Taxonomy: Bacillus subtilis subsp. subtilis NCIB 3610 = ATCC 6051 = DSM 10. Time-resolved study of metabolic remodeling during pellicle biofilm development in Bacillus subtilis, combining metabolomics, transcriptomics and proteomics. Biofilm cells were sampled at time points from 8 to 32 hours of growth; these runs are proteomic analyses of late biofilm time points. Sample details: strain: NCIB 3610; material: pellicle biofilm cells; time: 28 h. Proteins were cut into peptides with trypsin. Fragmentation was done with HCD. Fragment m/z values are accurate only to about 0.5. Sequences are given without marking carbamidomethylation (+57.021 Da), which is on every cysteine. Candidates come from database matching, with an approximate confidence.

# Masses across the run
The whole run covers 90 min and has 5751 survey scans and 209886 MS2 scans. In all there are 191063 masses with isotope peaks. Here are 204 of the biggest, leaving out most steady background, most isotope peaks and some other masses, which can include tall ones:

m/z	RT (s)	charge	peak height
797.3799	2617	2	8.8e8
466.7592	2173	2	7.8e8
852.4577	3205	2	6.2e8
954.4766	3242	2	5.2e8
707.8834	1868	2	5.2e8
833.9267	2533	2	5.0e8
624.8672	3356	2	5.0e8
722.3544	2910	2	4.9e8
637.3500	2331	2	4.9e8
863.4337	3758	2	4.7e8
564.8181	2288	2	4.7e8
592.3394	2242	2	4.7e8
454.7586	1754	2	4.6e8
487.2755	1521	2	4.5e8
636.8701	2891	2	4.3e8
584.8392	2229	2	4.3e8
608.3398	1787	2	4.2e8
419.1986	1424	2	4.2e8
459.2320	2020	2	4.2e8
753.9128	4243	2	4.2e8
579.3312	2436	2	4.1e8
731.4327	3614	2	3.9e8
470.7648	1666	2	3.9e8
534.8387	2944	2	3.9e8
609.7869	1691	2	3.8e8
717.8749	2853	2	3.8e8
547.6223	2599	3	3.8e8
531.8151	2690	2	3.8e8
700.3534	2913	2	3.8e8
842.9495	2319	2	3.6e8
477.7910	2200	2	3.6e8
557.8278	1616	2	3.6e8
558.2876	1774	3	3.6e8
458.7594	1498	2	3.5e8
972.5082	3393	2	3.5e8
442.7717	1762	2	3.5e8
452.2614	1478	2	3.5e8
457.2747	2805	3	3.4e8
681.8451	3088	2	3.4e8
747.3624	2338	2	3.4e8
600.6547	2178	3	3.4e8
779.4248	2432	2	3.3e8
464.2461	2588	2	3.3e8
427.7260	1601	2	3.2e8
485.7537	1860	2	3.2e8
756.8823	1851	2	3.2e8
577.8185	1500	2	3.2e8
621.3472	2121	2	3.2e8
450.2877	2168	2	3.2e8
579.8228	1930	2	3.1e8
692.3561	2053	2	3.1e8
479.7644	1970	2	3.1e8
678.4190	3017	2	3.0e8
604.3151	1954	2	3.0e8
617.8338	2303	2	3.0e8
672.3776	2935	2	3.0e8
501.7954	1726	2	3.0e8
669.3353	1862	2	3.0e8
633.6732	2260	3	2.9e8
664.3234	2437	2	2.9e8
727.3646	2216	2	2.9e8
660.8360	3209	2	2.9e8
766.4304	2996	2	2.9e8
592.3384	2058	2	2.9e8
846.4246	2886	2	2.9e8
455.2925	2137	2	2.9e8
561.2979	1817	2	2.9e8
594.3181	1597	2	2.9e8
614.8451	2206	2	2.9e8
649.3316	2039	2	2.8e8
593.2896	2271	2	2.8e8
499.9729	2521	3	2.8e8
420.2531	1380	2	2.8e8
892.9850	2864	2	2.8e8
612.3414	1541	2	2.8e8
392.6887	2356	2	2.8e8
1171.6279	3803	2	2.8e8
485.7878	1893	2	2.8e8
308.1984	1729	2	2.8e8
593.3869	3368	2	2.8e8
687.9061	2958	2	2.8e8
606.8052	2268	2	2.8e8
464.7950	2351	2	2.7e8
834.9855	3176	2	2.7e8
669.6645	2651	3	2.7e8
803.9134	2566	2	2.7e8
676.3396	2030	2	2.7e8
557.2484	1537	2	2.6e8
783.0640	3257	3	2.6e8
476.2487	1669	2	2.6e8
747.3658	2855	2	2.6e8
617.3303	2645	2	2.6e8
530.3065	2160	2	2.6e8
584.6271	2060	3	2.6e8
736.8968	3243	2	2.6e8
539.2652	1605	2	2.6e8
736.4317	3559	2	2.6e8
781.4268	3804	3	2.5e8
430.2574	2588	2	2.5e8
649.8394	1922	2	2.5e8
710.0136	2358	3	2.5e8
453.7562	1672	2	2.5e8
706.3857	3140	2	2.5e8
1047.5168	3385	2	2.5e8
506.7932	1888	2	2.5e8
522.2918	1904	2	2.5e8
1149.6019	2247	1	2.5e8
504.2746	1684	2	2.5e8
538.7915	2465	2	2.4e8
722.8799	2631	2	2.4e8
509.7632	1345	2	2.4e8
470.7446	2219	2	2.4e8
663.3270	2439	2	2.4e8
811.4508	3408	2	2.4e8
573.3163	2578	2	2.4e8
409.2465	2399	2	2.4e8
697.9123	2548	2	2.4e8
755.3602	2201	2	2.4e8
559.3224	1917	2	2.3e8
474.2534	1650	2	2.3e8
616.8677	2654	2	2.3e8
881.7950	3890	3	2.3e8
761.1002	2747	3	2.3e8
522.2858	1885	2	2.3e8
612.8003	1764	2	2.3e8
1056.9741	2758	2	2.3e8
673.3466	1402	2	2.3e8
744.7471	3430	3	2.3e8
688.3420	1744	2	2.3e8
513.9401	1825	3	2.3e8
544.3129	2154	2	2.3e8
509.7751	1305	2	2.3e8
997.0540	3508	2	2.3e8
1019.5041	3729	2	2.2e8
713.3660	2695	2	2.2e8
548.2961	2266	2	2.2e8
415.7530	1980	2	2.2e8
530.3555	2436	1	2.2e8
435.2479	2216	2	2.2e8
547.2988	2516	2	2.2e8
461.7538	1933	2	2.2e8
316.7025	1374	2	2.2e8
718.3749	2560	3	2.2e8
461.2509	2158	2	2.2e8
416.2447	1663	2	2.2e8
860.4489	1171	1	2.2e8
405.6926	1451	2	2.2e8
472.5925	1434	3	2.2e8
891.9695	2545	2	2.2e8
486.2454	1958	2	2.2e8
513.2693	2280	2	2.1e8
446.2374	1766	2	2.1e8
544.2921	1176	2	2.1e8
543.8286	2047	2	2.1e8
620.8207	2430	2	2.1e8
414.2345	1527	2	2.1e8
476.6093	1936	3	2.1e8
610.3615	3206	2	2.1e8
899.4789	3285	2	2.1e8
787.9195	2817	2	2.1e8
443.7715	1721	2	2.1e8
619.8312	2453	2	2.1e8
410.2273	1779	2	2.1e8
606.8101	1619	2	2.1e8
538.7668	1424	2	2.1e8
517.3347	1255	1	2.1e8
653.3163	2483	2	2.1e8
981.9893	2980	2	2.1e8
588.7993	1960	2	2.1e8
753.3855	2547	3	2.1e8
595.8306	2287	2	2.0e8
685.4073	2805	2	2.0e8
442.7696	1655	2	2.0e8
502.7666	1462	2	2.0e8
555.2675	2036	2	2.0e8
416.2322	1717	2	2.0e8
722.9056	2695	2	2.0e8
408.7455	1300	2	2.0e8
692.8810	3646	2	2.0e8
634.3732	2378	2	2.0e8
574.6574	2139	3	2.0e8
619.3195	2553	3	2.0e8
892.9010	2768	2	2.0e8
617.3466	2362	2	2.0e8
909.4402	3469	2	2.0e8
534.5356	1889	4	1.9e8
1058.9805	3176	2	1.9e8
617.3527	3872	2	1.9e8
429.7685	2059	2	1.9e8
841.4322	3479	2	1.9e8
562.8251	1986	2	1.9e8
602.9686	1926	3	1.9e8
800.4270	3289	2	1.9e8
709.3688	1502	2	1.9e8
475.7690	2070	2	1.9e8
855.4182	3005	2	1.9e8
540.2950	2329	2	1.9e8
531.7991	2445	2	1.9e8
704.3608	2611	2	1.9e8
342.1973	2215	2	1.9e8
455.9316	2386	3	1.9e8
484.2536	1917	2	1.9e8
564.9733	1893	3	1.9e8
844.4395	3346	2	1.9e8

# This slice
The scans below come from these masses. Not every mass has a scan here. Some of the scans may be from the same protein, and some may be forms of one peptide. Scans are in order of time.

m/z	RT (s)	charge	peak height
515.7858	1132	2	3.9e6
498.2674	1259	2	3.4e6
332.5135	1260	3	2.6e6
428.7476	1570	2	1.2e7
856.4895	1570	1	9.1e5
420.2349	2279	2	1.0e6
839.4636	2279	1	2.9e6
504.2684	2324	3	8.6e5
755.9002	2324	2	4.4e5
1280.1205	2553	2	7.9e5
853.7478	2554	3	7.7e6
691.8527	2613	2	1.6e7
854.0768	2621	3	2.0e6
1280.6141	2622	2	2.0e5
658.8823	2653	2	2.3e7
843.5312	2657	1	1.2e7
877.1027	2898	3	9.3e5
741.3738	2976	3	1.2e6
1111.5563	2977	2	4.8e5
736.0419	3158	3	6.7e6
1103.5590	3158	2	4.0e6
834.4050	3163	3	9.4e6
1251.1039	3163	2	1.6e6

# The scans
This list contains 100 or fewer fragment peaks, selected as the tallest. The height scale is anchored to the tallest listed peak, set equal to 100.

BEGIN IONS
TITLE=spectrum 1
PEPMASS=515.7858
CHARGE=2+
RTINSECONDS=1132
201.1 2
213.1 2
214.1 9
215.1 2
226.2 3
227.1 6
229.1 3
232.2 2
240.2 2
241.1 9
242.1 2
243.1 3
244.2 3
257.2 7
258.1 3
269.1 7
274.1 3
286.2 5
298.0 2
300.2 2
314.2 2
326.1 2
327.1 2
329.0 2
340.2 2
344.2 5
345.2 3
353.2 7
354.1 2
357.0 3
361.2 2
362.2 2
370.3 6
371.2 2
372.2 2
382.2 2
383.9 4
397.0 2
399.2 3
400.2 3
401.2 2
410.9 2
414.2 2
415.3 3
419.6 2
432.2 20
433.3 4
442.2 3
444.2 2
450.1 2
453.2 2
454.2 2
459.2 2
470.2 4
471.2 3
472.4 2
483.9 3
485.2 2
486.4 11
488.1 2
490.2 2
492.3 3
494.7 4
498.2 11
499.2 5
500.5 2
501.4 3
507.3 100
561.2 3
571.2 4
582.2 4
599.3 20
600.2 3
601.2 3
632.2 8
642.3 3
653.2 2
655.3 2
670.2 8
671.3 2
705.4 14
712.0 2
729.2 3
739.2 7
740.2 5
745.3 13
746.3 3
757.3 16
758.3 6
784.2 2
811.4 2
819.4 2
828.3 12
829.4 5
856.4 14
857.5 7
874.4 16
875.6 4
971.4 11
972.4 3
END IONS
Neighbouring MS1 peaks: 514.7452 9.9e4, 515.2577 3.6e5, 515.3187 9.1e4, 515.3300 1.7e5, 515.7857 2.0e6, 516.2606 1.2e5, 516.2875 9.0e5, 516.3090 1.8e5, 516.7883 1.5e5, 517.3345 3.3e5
Putative peptide: REIAEASVR
Estimated confidence: 99%
Labelled peaks: {"432.2": "y4", "599.3": "b5", "757.3": "b7", "874.4": "y8", "856.4": "b8", "745.3": "y7", "828.3": "a8", "670.2": "b6", "632.2": "y6", "739.2": "b7-H2O", "269.1": "b2-NH3", "758.3": "b7 iso1", "286.2": "b2", "470.2": "b4", "582.2": "b5-NH3", "875.6": "y8 iso1", "433.3": "y4 iso1", "399.2": "b3", "600.2": "b5 iso1", "746.3": "y7 iso1", "561.2": "y5", "274.1": "y2", "453.2": "b4-NH3", "671.3": "b6 iso1", "414.2": "y4-H2O"}

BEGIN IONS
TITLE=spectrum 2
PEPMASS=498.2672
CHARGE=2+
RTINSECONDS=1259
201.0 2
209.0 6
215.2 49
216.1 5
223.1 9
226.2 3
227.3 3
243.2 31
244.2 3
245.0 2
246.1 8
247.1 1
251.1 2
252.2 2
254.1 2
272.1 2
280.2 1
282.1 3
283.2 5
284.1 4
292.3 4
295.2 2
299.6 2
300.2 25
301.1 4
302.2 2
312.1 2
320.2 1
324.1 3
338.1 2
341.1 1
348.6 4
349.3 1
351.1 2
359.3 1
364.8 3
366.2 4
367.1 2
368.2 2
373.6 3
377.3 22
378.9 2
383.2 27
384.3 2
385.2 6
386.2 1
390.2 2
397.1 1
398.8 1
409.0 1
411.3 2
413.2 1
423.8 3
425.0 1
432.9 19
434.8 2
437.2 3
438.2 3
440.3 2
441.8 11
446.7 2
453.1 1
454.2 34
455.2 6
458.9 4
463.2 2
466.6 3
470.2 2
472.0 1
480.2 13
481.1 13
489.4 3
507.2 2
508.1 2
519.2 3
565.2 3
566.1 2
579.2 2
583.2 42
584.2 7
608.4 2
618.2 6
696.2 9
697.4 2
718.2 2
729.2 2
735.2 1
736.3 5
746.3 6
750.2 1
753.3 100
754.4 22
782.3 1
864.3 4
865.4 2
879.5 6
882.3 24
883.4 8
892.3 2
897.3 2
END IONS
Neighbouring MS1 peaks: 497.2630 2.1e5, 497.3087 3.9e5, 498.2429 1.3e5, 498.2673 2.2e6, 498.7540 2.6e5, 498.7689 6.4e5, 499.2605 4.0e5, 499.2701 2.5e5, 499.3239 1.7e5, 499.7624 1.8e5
Putative peptide: LEGLEAHAR
Estimated confidence: 99%
Labelled peaks: {"753.3": "y7", "215.2": "a2", "583.2": "y5", "454.2": "y4", "243.2": "b2", "383.2": "y3", "300.2": "b3", "882.3": "y8", "377.3": "y7++", "754.4": "y7 iso1", "432.9": "y8-H2O++", "441.8": "y8++", "696.2": "y6", "883.4": "y8 iso1", "246.1": "y2", "584.2": "y5 iso1", "455.2": "y4 iso1", "736.3": "y7-NH3", "864.3": "y8-H2O", "366.2": "y3-NH3", "565.2": "y5-H2O", "282.1": "b3-H2O", "437.2": "y4-NH3", "272.1": "a3", "384.3": "y3 iso1", "697.4": "y6 iso1", "865.4": "y8-H2O iso1"}

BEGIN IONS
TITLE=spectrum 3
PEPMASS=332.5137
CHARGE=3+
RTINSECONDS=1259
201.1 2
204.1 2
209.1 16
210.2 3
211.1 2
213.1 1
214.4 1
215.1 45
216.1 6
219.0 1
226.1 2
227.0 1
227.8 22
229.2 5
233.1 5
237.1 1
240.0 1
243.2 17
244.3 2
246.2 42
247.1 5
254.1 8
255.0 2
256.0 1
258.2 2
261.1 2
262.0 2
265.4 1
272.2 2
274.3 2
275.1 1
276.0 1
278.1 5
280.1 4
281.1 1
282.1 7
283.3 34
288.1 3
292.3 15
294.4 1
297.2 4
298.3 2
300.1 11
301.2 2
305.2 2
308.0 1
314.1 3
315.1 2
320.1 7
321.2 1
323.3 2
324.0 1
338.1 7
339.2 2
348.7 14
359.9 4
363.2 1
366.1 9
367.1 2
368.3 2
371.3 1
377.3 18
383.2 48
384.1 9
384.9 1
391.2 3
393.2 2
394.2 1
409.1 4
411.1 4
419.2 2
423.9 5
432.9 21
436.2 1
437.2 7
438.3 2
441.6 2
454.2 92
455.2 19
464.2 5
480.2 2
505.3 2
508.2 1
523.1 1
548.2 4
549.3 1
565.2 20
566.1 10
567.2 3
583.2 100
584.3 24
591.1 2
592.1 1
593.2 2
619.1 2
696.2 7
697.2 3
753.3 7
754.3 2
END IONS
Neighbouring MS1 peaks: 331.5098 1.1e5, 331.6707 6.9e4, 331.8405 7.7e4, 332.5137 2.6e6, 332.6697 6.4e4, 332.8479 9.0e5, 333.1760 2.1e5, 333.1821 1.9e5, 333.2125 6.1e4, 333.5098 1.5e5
The same neutral mass as scan 2, at another charge and at about the same time. Recurring here: that scan's b3, y2, y3, y4, y5, y6, y7 and y7++.
Putative peptide: LEGLEAHAR
Estimated confidence: 99%
Labelled peaks: {"583.2": "y5", "454.2": "y4", "383.2": "y3", "215.1": "a2", "246.2": "y2", "283.3": "y5-H2O++", "584.3": "y5 iso1", "227.8": "y4++", "455.2": "y4 iso1", "377.3": "y7++", "243.2": "b2", "292.3": "y5++", "348.7": "y6++", "300.1": "b3", "384.1": "y3 iso1", "366.1": "y3-NH3", "696.2": "y6", "753.3": "y7", "282.1": "b3-H2O", "697.2": "y6 iso1", "754.3": "y7 iso1", "367.1": "y3-NH3 iso1"}

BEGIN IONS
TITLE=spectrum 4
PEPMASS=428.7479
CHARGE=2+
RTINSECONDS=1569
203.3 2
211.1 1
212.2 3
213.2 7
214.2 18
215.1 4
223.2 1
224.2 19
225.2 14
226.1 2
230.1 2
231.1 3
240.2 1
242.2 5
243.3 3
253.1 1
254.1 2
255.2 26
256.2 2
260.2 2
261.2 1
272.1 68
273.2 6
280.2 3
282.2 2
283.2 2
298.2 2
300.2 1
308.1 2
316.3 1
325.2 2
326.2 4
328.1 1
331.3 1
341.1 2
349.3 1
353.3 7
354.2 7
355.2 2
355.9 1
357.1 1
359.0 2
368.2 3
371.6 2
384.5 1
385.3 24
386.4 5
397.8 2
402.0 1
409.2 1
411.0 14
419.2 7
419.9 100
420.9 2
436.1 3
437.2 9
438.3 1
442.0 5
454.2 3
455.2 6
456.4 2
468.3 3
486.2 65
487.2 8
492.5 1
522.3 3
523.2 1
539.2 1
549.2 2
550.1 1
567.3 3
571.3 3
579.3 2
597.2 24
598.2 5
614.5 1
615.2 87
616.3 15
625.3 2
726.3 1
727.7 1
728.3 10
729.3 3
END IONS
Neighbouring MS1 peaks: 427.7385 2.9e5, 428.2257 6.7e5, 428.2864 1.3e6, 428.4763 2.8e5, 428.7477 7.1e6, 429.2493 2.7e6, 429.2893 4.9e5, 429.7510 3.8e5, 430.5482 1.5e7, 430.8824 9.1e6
Putative peptide: QLETLPR
Estimated confidence: 99%
Labelled peaks: {"419.9": "p-H2O++", "615.2": "y5", "272.1": "y2", "486.2": "y4", "385.3": "y3", "597.2": "y5-H2O", "224.2": "b2-H2O", "214.2": "a2", "616.3": "y5 iso1", "728.3": "y6", "487.2": "y4 iso1", "354.2": "b3-NH3", "455.2": "b4-NH3", "386.4": "y3 iso1", "242.2": "b2", "468.3": "y4-H2O", "567.3": "b5-H2O", "368.2": "y3-NH3", "729.3": "y6 iso1", "454.2": "b4-H2O", "254.1": "y2-H2O", "355.2": "b3-NH3 iso1"}

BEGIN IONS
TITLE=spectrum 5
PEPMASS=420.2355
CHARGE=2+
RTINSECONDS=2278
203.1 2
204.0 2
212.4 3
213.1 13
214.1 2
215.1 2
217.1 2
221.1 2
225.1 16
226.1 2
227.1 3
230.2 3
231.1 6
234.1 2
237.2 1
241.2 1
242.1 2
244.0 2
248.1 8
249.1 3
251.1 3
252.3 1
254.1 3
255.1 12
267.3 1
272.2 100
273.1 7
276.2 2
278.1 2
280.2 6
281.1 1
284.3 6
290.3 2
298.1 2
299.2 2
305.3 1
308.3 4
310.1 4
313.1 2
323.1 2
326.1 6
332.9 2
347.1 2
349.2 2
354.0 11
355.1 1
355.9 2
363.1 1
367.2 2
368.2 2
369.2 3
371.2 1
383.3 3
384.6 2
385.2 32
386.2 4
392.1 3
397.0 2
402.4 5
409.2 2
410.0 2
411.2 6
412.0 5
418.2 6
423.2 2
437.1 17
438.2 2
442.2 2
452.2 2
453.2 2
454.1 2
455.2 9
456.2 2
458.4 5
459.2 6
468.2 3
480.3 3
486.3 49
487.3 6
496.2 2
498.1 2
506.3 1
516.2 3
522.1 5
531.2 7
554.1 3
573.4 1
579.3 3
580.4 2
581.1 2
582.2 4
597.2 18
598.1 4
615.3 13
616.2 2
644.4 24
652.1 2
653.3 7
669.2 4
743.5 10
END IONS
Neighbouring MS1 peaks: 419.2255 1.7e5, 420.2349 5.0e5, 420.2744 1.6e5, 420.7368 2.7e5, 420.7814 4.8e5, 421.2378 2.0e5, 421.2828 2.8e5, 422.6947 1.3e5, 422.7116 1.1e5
Against scan 4, this peptide measures about 17.02 Da lighter. Shared peaks include scan 4's y2, y3, y4 and y5. Moved by the same mass: that scan's b2 to 225.1.
Putative peptide: (pyro)-QLETLPR
Estimated confidence: 99%
Labelled peaks: {"272.2": "y2", "486.3": "y4", "385.2": "y3", "597.2": "y5-H2O", "437.1": "b4-H2O", "225.1": "b2", "615.3": "y5", "255.1": "y2-NH3", "354.0": "b3", "455.2": "b4", "487.3": "y4 iso1", "326.1": "a3", "598.1": "y5-H2O iso1", "386.2": "y3 iso1", "254.1": "y2-H2O", "367.2": "y3-H2O", "616.2": "y5 iso1", "456.2": "b4 iso1", "355.1": "b3 iso1"}

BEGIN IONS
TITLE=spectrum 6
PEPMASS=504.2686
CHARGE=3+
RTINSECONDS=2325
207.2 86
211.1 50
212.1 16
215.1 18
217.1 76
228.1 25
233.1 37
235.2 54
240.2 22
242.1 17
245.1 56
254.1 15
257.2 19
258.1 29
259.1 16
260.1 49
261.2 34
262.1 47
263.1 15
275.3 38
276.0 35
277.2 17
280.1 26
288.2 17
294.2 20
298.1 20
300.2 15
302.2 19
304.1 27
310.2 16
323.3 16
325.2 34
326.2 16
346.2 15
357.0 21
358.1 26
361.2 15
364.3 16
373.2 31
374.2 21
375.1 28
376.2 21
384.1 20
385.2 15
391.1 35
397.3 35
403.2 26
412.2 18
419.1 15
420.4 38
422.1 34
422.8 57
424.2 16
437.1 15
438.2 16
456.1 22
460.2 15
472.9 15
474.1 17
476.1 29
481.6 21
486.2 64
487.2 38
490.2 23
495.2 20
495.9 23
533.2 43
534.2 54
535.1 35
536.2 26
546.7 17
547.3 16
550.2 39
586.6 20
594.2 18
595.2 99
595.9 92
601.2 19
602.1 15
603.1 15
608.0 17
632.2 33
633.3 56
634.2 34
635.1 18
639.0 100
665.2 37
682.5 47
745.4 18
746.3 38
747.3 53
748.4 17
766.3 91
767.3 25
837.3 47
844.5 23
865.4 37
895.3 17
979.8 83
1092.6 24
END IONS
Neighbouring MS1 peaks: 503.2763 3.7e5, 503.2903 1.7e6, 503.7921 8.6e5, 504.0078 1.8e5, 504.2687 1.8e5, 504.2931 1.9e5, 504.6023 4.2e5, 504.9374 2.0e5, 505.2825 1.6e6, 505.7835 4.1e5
Putative peptide: FSSPLNVTDFQKK
Estimated confidence: 99%
Labelled peaks: {"639.0": "y11++", "595.2": "y10++", "766.3": "y6", "207.2": "a2", "979.8": "y8", "235.2": "b2", "682.5": "y12++", "550.2": "y4", "275.3": "y2", "865.4": "y7", "665.2": "y5", "373.2": "b7++", "304.1": "b3-H2O", "403.2": "y3", "767.3": "y6 iso1", "1092.6": "y9", "384.1": "y6++", "294.2": "a3", "257.2": "y2-H2O", "745.4": "b7", "419.1": "b4"}

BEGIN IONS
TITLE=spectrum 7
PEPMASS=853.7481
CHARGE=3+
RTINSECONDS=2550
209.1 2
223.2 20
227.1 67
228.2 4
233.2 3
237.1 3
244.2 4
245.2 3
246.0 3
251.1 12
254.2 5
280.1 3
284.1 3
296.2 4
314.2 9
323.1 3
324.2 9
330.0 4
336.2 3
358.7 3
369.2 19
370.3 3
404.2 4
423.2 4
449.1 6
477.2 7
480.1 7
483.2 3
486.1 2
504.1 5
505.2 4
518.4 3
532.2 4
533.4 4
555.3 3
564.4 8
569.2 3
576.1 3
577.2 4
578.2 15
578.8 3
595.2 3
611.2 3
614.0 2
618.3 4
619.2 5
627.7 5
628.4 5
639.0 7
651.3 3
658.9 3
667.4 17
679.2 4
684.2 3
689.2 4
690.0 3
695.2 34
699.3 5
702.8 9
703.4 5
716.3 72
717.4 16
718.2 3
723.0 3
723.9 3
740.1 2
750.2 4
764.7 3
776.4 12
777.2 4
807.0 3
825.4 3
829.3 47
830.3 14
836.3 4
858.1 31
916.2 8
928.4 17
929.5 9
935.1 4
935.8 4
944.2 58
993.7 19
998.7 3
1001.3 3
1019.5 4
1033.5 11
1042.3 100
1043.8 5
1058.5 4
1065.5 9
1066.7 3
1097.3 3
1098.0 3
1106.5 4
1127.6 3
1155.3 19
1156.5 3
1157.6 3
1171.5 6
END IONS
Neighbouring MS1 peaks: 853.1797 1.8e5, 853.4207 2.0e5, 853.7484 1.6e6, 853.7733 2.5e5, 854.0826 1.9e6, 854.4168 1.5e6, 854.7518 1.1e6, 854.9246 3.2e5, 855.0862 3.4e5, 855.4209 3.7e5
Putative peptide: YSPEPVGDYFAGPNHVLPTNGTAR
Estimated confidence: 99%
Labelled peaks: {"1042.3": "y20++", "716.3": "y7", "944.2": "y18++", "829.3": "y8", "695.2": "y20+++", "858.1": "y16++", "993.7": "y19++", "1155.3": "b10 or y22++", "667.4": "y13++", "928.4": "y9", "717.4": "y7 iso1", "578.2": "b10++", "830.3": "y8 iso1", "776.4": "y15++", "251.1": "b2", "1033.5": "y20-NH3++ or y20-H2O++", "702.8": "y14++", "1065.5": "y10", "929.5": "y9 iso1", "477.2": "b4", "619.2": "y6", "699.3": "y7-NH3", "404.2": "y4"}

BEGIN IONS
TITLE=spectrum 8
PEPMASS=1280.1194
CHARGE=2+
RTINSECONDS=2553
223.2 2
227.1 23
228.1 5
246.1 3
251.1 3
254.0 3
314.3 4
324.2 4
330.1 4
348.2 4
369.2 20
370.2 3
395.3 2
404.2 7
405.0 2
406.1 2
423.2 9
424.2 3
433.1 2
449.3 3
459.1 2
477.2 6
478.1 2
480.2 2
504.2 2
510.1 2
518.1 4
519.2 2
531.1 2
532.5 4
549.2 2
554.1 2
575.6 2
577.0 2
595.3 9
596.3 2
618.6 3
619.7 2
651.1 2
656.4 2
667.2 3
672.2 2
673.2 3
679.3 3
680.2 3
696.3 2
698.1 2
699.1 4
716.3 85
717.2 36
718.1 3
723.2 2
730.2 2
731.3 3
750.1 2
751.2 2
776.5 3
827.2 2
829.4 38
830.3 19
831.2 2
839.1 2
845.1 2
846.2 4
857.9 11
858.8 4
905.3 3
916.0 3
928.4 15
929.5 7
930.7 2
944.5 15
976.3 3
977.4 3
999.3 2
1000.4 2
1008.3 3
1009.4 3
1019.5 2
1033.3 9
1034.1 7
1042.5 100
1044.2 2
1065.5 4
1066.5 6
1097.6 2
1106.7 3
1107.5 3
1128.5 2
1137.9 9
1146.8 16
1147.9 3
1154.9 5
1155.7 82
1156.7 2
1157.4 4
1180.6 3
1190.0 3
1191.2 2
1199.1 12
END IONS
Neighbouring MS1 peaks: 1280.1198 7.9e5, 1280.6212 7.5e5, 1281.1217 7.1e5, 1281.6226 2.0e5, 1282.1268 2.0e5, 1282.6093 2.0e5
The same neutral mass as scan 7, in a different charge state and at about the same time. The peaks in common include that scan's b2, b4, y4, y7, y8, y9, y10 and y16++.
Putative peptide: YSPEPVGDYFAGPNHVLPTNGTAR
Estimated confidence: 99%
Labelled peaks: {"716.3": "y7", "829.4": "y8", "717.2": "y7 iso1", "830.3": "y8 iso1", "928.4": "y9", "1199.1": "y23++", "857.9": "y16++", "929.5": "y9 iso1", "404.2": "y4", "477.2": "b4", "518.1": "y5", "1065.5": "y10", "348.2": "b3", "246.1": "y2", "673.2": "b6", "449.3": "a4", "1008.3": "b9", "251.1": "b2", "730.2": "b7", "478.1": "b4 iso1", "223.2": "a2", "459.1": "b4-H2O", "519.2": "y5 iso1", "405.0": "y4 iso1"}

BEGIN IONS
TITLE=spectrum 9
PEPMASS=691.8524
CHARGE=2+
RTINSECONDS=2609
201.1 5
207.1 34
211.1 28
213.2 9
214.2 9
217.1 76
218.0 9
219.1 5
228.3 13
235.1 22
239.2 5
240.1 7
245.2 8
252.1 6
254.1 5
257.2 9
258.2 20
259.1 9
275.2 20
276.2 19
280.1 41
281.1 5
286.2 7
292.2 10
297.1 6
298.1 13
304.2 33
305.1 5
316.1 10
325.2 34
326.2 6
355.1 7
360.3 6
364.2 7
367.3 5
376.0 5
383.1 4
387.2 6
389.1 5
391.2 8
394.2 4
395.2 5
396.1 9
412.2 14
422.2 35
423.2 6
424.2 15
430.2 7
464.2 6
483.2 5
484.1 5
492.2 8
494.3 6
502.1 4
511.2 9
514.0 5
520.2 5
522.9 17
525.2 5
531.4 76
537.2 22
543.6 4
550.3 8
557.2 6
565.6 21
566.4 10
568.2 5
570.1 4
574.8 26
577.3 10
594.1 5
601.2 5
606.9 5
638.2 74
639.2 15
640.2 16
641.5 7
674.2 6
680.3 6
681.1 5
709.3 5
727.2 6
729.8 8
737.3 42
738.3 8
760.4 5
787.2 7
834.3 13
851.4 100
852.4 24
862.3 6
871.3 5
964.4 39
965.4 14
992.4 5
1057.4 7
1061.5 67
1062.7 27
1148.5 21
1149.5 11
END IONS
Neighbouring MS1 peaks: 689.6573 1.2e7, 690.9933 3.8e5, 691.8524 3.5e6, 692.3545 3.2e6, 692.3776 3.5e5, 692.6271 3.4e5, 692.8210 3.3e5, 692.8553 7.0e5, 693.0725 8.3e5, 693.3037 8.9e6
Relative to scan 6, the neutral mass is about 128.09 Da lighter. Shared peaks include that scan's b2. Shifted by that mass: scan 6's y3 to 275.2 (y2 here), y4 to 422.2 (y3 here), y5 to 537.2 (y4 here), y6 to 638.2 (y5 here), y7 to 737.3 (y6 here).
Putative peptide: FSSPLNVTDFQK
Estimated confidence: 99%
Labelled peaks: {"851.4": "y7", "531.4": "y9++", "217.1": "b2-H2O", "638.2": "y5", "1061.5": "y9", "737.3": "y6", "964.4": "y8", "422.2": "y3", "207.1": "a2", "1062.7": "y9 iso1", "574.8": "y10++", "852.4": "y7 iso1", "537.2": "y4", "235.1": "b2", "1148.5": "y10", "275.2": "y2", "639.2": "y5 iso1", "965.4": "y8 iso1", "834.3": "y7-NH3", "1149.5": "y10 iso1", "391.2": "a4", "738.3": "y6 iso1", "423.2": "y3 iso1", "727.2": "b7-H2O", "520.2": "y4-NH3"}

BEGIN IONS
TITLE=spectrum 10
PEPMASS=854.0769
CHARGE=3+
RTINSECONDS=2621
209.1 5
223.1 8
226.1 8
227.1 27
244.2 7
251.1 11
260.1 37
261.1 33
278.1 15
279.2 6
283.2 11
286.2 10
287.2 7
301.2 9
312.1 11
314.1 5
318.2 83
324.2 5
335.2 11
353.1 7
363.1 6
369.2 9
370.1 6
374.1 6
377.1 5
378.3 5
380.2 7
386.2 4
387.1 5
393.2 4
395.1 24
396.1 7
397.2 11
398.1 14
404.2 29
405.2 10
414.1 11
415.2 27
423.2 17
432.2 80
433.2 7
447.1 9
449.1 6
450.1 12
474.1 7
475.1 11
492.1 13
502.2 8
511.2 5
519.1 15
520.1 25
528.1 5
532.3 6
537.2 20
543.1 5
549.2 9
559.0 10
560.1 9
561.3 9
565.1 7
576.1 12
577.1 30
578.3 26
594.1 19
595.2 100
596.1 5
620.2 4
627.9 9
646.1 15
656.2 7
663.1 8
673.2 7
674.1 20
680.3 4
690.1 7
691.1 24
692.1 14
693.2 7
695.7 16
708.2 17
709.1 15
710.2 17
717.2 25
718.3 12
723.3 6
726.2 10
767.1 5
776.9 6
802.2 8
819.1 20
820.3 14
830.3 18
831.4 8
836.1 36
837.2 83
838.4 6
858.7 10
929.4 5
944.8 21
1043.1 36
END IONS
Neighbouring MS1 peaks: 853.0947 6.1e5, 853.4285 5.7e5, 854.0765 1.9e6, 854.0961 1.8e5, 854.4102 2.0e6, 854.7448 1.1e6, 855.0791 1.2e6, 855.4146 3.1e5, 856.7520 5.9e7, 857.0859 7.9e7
Relative to scan 8, the neutral mass is about 0.98 Da heavier. The peaks in common include scan 8's b2, b6 and y4.
Putative peptide: YSPEPVGDYFAGPNHVLPTN(deam)GTAR
Estimated confidence: 85%
Alternatives: another sequence or form (15%)
Labelled peaks: {"260.1": "y5++", "404.2": "y4", "717.2": "y7", "830.3": "y8", "519.1": "y5", "718.3": "y7 iso1", "251.1": "b2", "405.2": "y4 iso1", "858.7": "y16++", "831.4": "y8 iso1", "673.2": "b6", "776.9": "y15++", "929.4": "y9", "387.1": "y4-NH3", "620.2": "y6", "386.2": "y4-H2O"}

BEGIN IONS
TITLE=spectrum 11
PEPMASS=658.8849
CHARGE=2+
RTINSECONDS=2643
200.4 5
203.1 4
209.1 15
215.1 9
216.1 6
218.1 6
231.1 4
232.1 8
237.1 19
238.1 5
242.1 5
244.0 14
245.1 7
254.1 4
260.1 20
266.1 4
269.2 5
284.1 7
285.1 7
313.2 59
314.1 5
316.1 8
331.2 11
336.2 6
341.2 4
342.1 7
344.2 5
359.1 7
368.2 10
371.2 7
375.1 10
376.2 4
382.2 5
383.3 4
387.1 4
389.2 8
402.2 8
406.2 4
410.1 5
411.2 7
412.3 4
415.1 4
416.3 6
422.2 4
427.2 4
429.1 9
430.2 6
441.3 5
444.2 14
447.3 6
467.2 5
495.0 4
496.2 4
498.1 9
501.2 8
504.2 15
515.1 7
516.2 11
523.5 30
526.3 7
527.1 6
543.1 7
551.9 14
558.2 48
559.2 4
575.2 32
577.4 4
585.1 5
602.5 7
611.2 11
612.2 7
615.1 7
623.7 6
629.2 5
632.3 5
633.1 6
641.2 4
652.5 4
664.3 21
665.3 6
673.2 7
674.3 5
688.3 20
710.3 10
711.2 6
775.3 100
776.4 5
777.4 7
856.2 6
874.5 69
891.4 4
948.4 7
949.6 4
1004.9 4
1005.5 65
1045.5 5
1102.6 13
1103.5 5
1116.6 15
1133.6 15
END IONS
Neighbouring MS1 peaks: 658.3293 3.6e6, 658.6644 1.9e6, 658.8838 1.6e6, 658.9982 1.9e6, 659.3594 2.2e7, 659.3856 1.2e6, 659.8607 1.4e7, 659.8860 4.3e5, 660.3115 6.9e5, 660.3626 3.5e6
Putative peptide: ITGPGNIYVALAK
Estimated confidence: 99%
Labelled peaks: {"874.5": "y8-NH3", "313.2": "y3-H2O", "523.5": "y10++", "664.3": "y6", "244.0": "a3", "551.9": "y11++", "1102.6": "y11", "331.2": "y3", "215.1": "b2", "389.2": "y7++", "402.2": "y4", "777.4": "y7", "948.4": "y9", "665.3": "y6 iso1", "218.1": "y2", "1103.5": "y11 iso1", "1045.5": "y10", "341.2": "a4", "254.1": "b3-H2O"}

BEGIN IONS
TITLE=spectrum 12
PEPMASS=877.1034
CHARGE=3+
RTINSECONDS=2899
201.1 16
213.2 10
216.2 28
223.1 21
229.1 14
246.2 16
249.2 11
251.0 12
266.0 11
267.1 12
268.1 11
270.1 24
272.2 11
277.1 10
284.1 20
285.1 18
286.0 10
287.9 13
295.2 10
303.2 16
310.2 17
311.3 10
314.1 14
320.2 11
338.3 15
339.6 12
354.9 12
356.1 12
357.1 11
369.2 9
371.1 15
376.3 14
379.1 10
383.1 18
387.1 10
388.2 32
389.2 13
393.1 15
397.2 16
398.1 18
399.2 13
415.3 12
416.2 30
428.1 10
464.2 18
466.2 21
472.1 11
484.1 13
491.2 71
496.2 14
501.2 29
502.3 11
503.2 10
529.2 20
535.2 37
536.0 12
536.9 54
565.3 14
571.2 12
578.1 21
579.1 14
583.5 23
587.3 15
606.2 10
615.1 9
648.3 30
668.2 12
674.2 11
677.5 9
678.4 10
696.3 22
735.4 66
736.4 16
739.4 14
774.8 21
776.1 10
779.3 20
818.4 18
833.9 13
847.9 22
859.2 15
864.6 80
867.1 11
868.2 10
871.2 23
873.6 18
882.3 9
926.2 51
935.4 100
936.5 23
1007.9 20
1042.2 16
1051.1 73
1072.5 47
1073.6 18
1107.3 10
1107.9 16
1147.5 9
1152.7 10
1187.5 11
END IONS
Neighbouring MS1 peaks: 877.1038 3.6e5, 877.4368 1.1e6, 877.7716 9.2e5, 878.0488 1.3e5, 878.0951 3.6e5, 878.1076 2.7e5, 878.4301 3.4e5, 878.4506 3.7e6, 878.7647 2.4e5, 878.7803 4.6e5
Putative peptide: KSSIISYSQSAFEEHAESIAAFAR
Estimated confidence: 99%
Labelled peaks: {"935.4": "y9", "864.6": "y8", "1051.1": "y19++", "735.4": "y7", "536.9": "y10++", "926.2": "y17++", "1072.5": "y10", "535.2": "y5", "388.2": "a4", "648.3": "y6", "416.2": "b4", "216.2": "b2", "936.5": "y9 iso1", "847.9": "b15++", "774.8": "y14++", "779.3": "b14++ or b7", "529.2": "b5", "1073.6": "y10 iso1", "818.4": "y15++", "464.2": "y4", "246.2": "y2", "303.2": "b3", "736.4": "y7 iso1", "739.4": "y13++", "229.1": "y2-NH3", "882.3": "y16++"}

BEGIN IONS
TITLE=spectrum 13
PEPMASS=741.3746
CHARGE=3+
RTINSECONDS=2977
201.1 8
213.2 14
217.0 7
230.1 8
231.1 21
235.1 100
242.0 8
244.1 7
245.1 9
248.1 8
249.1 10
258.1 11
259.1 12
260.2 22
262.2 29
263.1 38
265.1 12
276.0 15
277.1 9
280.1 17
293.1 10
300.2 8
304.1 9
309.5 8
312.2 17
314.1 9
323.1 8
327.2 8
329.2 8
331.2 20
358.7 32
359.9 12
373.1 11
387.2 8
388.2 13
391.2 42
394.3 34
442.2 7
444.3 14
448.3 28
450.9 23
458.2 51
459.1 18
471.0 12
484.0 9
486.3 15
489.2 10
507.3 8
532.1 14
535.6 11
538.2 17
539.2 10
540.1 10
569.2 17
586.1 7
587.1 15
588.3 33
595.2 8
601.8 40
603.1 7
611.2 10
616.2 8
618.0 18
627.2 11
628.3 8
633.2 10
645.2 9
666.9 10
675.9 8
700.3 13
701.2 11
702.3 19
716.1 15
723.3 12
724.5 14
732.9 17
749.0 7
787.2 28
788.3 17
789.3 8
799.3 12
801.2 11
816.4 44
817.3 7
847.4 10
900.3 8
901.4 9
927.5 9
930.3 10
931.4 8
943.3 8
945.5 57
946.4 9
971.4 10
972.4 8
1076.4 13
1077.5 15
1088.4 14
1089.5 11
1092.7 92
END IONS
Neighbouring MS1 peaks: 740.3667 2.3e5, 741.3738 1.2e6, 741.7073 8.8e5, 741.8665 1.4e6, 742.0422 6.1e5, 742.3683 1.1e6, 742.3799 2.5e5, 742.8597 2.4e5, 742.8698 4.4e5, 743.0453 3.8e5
Putative peptide: M(ox)GGAQAIAALAYGTETIEPVDK
Estimated confidence: 99%
Labelled peaks: {"945.5": "y18++", "458.2": "y4", "394.3": "b9++", "358.7": "b8++", "262.2": "y2 or b3", "787.2": "b9", "459.1": "y4 iso1", "788.3": "b9 iso1", "486.3": "b11++", "1088.4": "y10", "532.1": "b6", "700.3": "y6", "801.2": "y7", "1089.5": "y10 iso1", "930.3": "y8", "971.4": "b11", "645.2": "b7", "900.3": "b10"}

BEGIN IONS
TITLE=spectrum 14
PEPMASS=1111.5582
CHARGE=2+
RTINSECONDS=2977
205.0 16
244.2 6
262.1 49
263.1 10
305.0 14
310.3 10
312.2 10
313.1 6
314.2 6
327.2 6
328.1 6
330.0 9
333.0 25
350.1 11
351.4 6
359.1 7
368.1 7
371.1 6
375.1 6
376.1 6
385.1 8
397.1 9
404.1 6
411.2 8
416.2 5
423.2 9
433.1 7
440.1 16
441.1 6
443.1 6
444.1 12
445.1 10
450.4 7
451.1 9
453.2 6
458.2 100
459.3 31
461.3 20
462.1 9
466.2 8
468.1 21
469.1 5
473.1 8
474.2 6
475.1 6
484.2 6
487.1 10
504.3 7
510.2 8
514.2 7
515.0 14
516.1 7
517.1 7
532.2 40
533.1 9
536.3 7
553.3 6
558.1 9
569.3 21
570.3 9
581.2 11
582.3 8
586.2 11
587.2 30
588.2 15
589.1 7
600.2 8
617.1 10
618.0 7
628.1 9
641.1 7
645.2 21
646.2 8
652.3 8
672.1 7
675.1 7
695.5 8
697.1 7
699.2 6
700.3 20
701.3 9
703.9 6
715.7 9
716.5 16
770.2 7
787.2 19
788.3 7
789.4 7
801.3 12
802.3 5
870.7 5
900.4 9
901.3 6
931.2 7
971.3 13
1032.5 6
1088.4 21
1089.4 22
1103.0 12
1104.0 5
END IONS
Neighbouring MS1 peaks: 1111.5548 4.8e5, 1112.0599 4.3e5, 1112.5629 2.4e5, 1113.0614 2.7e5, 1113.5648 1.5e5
Same neutral mass as scan 13, at another charge and at about the same time. Shared peaks include scan 13's b6, b7, b9, b10, y4, y6, y7 and y10.
Putative peptide: M(ox)GGAQAIAALAYGTETIEPVDK
Estimated confidence: 99%
Labelled peaks: {"458.2": "y4", "262.1": "y2", "532.2": "b6", "459.3": "y4 iso1", "587.2": "y5", "333.0": "b4", "569.3": "y5-H2O", "1088.4": "y10", "645.2": "b7", "700.3": "y6", "787.2": "b9", "440.1": "y4-H2O", "205.0": "b2", "588.2": "y5 iso1", "515.0": "b6-NH3", "305.0": "a4", "444.1": "b5-NH3", "801.3": "y7", "533.1": "b6 iso1", "701.3": "y6 iso1", "570.3": "y5-H2O iso1", "628.1": "b7-NH3", "900.4": "b10", "646.2": "b7 iso1", "788.3": "b9 iso1", "514.2": "b6-H2O", "433.1": "a5", "699.2": "b8-NH3", "901.3": "b10 iso1", "443.1": "b5-H2O", "802.3": "y7 iso1"}

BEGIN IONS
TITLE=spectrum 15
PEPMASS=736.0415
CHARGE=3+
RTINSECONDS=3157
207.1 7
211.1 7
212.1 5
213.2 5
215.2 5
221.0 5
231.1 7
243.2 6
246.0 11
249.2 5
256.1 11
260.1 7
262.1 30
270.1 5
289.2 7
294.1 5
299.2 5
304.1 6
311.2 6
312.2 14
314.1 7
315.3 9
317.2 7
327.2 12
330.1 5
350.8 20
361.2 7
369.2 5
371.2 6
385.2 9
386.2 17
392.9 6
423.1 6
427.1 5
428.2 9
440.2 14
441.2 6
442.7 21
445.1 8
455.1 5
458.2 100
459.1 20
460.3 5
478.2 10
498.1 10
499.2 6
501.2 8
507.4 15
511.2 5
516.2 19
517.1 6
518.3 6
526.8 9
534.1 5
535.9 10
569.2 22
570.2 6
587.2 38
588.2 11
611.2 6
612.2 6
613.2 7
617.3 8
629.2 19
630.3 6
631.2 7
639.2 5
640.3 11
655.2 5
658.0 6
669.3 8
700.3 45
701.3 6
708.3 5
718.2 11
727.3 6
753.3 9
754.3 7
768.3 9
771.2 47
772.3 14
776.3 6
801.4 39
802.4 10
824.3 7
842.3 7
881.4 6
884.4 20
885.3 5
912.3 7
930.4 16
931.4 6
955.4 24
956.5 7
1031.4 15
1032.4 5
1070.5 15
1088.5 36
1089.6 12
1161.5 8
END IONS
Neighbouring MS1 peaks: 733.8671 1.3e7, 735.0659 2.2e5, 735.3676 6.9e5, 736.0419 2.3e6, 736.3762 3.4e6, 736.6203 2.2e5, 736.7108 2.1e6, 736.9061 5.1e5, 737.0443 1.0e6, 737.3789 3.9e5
Against scan 14, this peptide measures about 16.00 Da lighter. Recurring here: scan 14's y2, y4, y5, y7 and y10. Moved by the same mass: scan 14's b4 to 317.2, b6 to 516.2, b7 to 629.2, b9 to 771.2, b10 to 884.4.
Putative peptide: MGGAQAIAALAYGTETIEPVDK
Estimated confidence: 99%
Labelled peaks: {"458.2": "y4", "771.2": "b9", "700.3": "y6 or b8", "801.4": "y7", "587.2": "y5", "1088.5": "y10", "262.1": "y2", "955.4": "b11", "569.2": "y5-H2O", "442.7": "b10++", "350.8": "y6++ or b8++", "884.4": "b10", "459.1": "y4 iso1", "629.2": "b7", "516.2": "b6", "386.2": "b9++", "930.4": "y8", "1070.5": "y10-H2O", "1031.4": "y9", "772.3": "b9 iso1", "440.2": "y4-H2O", "1089.6": "y10 iso1", "718.2": "y13++", "246.0": "b3", "802.4": "y7 iso1", "478.2": "b11++", "498.1": "b6-H2O", "753.3": "b9-H2O", "445.1": "b5", "317.2": "b4", "956.5": "b11 iso1", "912.3": "y8-H2O", "361.2": "y3", "881.4": "y17++", "611.2": "b7-H2O", "517.1": "b6 iso1", "630.3": "b7 iso1", "931.4": "y8 iso1", "885.3": "b10 iso1", "1032.4": "y9 iso1"}

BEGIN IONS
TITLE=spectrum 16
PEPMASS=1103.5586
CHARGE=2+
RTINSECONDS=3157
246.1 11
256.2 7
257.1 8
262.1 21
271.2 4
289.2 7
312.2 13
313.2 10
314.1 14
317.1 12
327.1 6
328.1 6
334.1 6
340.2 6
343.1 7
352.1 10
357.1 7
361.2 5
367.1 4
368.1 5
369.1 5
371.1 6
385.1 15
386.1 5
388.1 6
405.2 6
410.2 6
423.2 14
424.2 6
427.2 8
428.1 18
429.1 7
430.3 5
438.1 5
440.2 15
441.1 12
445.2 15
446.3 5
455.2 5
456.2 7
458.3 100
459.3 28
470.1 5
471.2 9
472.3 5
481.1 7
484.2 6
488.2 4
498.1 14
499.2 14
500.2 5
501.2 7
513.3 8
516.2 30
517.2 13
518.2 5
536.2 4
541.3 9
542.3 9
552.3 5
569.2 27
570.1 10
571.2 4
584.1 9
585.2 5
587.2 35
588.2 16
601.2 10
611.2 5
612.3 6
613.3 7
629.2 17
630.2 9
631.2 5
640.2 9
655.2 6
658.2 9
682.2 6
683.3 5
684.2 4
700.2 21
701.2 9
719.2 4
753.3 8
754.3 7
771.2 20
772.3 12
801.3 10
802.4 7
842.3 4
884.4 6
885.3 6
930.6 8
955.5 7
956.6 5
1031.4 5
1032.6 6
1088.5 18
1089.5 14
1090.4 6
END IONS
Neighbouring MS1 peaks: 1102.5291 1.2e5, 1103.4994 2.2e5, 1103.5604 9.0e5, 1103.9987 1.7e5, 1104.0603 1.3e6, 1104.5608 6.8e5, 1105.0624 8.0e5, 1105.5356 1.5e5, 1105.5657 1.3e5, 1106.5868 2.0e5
The same neutral mass as scan 15, at another charge and at about the same time. Recurring here: scan 15's y2, y3, y4, y5, y7, y8, y9 and y10.
Putative peptide: MGGAQAIAALAYGTETIEPVDK
Estimated confidence: 99%
Labelled peaks: {"458.3": "y4", "587.2": "y5", "516.2": "b6", "459.3": "y4 iso1", "569.2": "y5-H2O", "262.1": "y2", "700.2": "b8 or y6", "771.2": "b9", "428.1": "b5-NH3", "1088.5": "y10", "629.2": "b7", "588.2": "y5 iso1", "440.2": "y4-H2O", "445.2": "b5", "499.2": "b6-NH3", "498.1": "b6-H2O", "1089.5": "y10 iso1", "517.2": "b6 iso1", "317.1": "b4", "772.3": "b9 iso1", "246.1": "b3", "570.1": "y5-H2O iso1", "801.3": "y7", "601.2": "a7", "630.2": "b7 iso1", "930.6": "y8", "753.3": "b9-H2O", "427.2": "b5-H2O", "289.2": "a4", "343.1": "y3-H2O", "802.4": "y7 iso1", "955.5": "b11", "612.3": "b7-NH3", "884.4": "b10", "361.2": "y3", "500.2": "b6-NH3 iso1", "446.3": "b5 iso1", "611.2": "b7-H2O", "1031.4": "y9", "956.6": "b11 iso1", "488.2": "a6"}

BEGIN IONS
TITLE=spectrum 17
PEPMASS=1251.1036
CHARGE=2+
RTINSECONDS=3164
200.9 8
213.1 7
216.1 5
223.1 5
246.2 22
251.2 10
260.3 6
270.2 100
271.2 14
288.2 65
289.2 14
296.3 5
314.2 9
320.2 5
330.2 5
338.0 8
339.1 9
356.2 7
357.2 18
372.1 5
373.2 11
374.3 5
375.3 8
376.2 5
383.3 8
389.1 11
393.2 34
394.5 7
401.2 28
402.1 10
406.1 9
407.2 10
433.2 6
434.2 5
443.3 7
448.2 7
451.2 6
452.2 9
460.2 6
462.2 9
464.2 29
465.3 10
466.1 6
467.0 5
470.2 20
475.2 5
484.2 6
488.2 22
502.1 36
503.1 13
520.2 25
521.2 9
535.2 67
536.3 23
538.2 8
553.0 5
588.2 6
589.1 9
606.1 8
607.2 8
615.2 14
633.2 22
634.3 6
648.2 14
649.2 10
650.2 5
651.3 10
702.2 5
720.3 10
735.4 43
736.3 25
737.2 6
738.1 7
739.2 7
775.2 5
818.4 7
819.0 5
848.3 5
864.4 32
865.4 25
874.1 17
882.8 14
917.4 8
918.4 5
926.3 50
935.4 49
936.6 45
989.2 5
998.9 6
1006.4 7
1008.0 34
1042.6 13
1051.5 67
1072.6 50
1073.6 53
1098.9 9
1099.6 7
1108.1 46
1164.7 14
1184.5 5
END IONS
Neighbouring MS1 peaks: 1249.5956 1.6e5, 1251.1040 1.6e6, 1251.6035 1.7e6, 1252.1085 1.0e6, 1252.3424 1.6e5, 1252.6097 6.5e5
Relative to scan 12, the neutral mass is about 128.10 Da lighter. The peaks in common include scan 12's y5, y6, y7, y8, y9, y10, y17++ and y19++. Shifted by that mass: scan 12's b4 to 288.2 (b3 here), b5 to 401.2 (b4 here).
Putative peptide: SSIISYSQSAFEEHAESIAAFAR
Estimated confidence: 99%
Labelled peaks: {"270.2": "b3-H2O", "1051.5": "y19++", "535.2": "y5", "288.2": "b3", "926.3": "y17++", "1072.6": "y10", "935.4": "y9", "735.4": "y7", "393.2": "y3", "864.4": "y8", "464.2": "y4", "401.2": "b4", "736.3": "y7 iso1", "536.3": "y5 iso1", "246.2": "y2", "633.2": "b6-H2O", "488.2": "b5", "470.2": "b5-H2O", "648.2": "y6", "373.2": "a4", "465.3": "y4 iso1", "720.3": "b7-H2O", "651.3": "b6", "402.1": "b4 iso1", "383.3": "b4-H2O", "375.3": "y3-H2O", "1006.4": "b10-H2O", "460.2": "a5", "634.3": "b6-H2O iso1", "260.3": "a3", "848.3": "b8-H2O", "1184.5": "y11-NH3"}

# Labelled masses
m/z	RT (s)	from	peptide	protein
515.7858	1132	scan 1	REIAEASVR	hisD
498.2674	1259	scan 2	LEGLEAHAR	hisD
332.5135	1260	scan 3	LEGLEAHAR	hisD
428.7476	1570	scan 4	QLETLPR	hisD
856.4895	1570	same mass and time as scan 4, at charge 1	QLETLPR	hisD
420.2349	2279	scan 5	(pyro)-QLETLPR	hisD
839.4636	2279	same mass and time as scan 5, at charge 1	(pyro)-QLETLPR	hisD
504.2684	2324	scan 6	FSSPLNVTDFQKK	hisD
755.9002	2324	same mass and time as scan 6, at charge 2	FSSPLNVTDFQKK	hisD
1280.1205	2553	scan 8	YSPEPVGDYFAGPNHVLPTNGTAR	hisD
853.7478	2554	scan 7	YSPEPVGDYFAGPNHVLPTNGTAR	hisD
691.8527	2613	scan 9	FSSPLNVTDFQK	hisD
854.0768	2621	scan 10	YSPEPVGDYFAGPNHVLPTN(deam)GTAR	hisD
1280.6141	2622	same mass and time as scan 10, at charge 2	YSPEPVGDYFAGPNHVLPTN(deam)GTAR	hisD
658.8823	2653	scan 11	ITGPGNIYVALAK	hisD
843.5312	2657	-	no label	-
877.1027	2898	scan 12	KSSIISYSQSAFEEHAESIAAFAR	hisD
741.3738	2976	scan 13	M(ox)GGAQAIAALAYGTETIEPVDK	hisD
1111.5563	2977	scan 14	M(ox)GGAQAIAALAYGTETIEPVDK	hisD
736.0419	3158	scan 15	MGGAQAIAALAYGTETIEPVDK	hisD
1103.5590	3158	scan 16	MGGAQAIAALAYGTETIEPVDK	hisD
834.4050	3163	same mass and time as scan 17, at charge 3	SSIISYSQSAFEEHAESIAAFAR	hisD
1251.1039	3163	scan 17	SSIISYSQSAFEEHAESIAAFAR	hisD

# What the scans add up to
- Scans 1, 2, 3, 4, 5, 6, 7, 8, 9, 10, 11, 12, 13, 14, 15, 16 and 17: 10 peptides of Histidinol dehydrogenase (hisD, O34651). These scans cover residues 181-215, 282-297 and 348-416 of its 427 residues.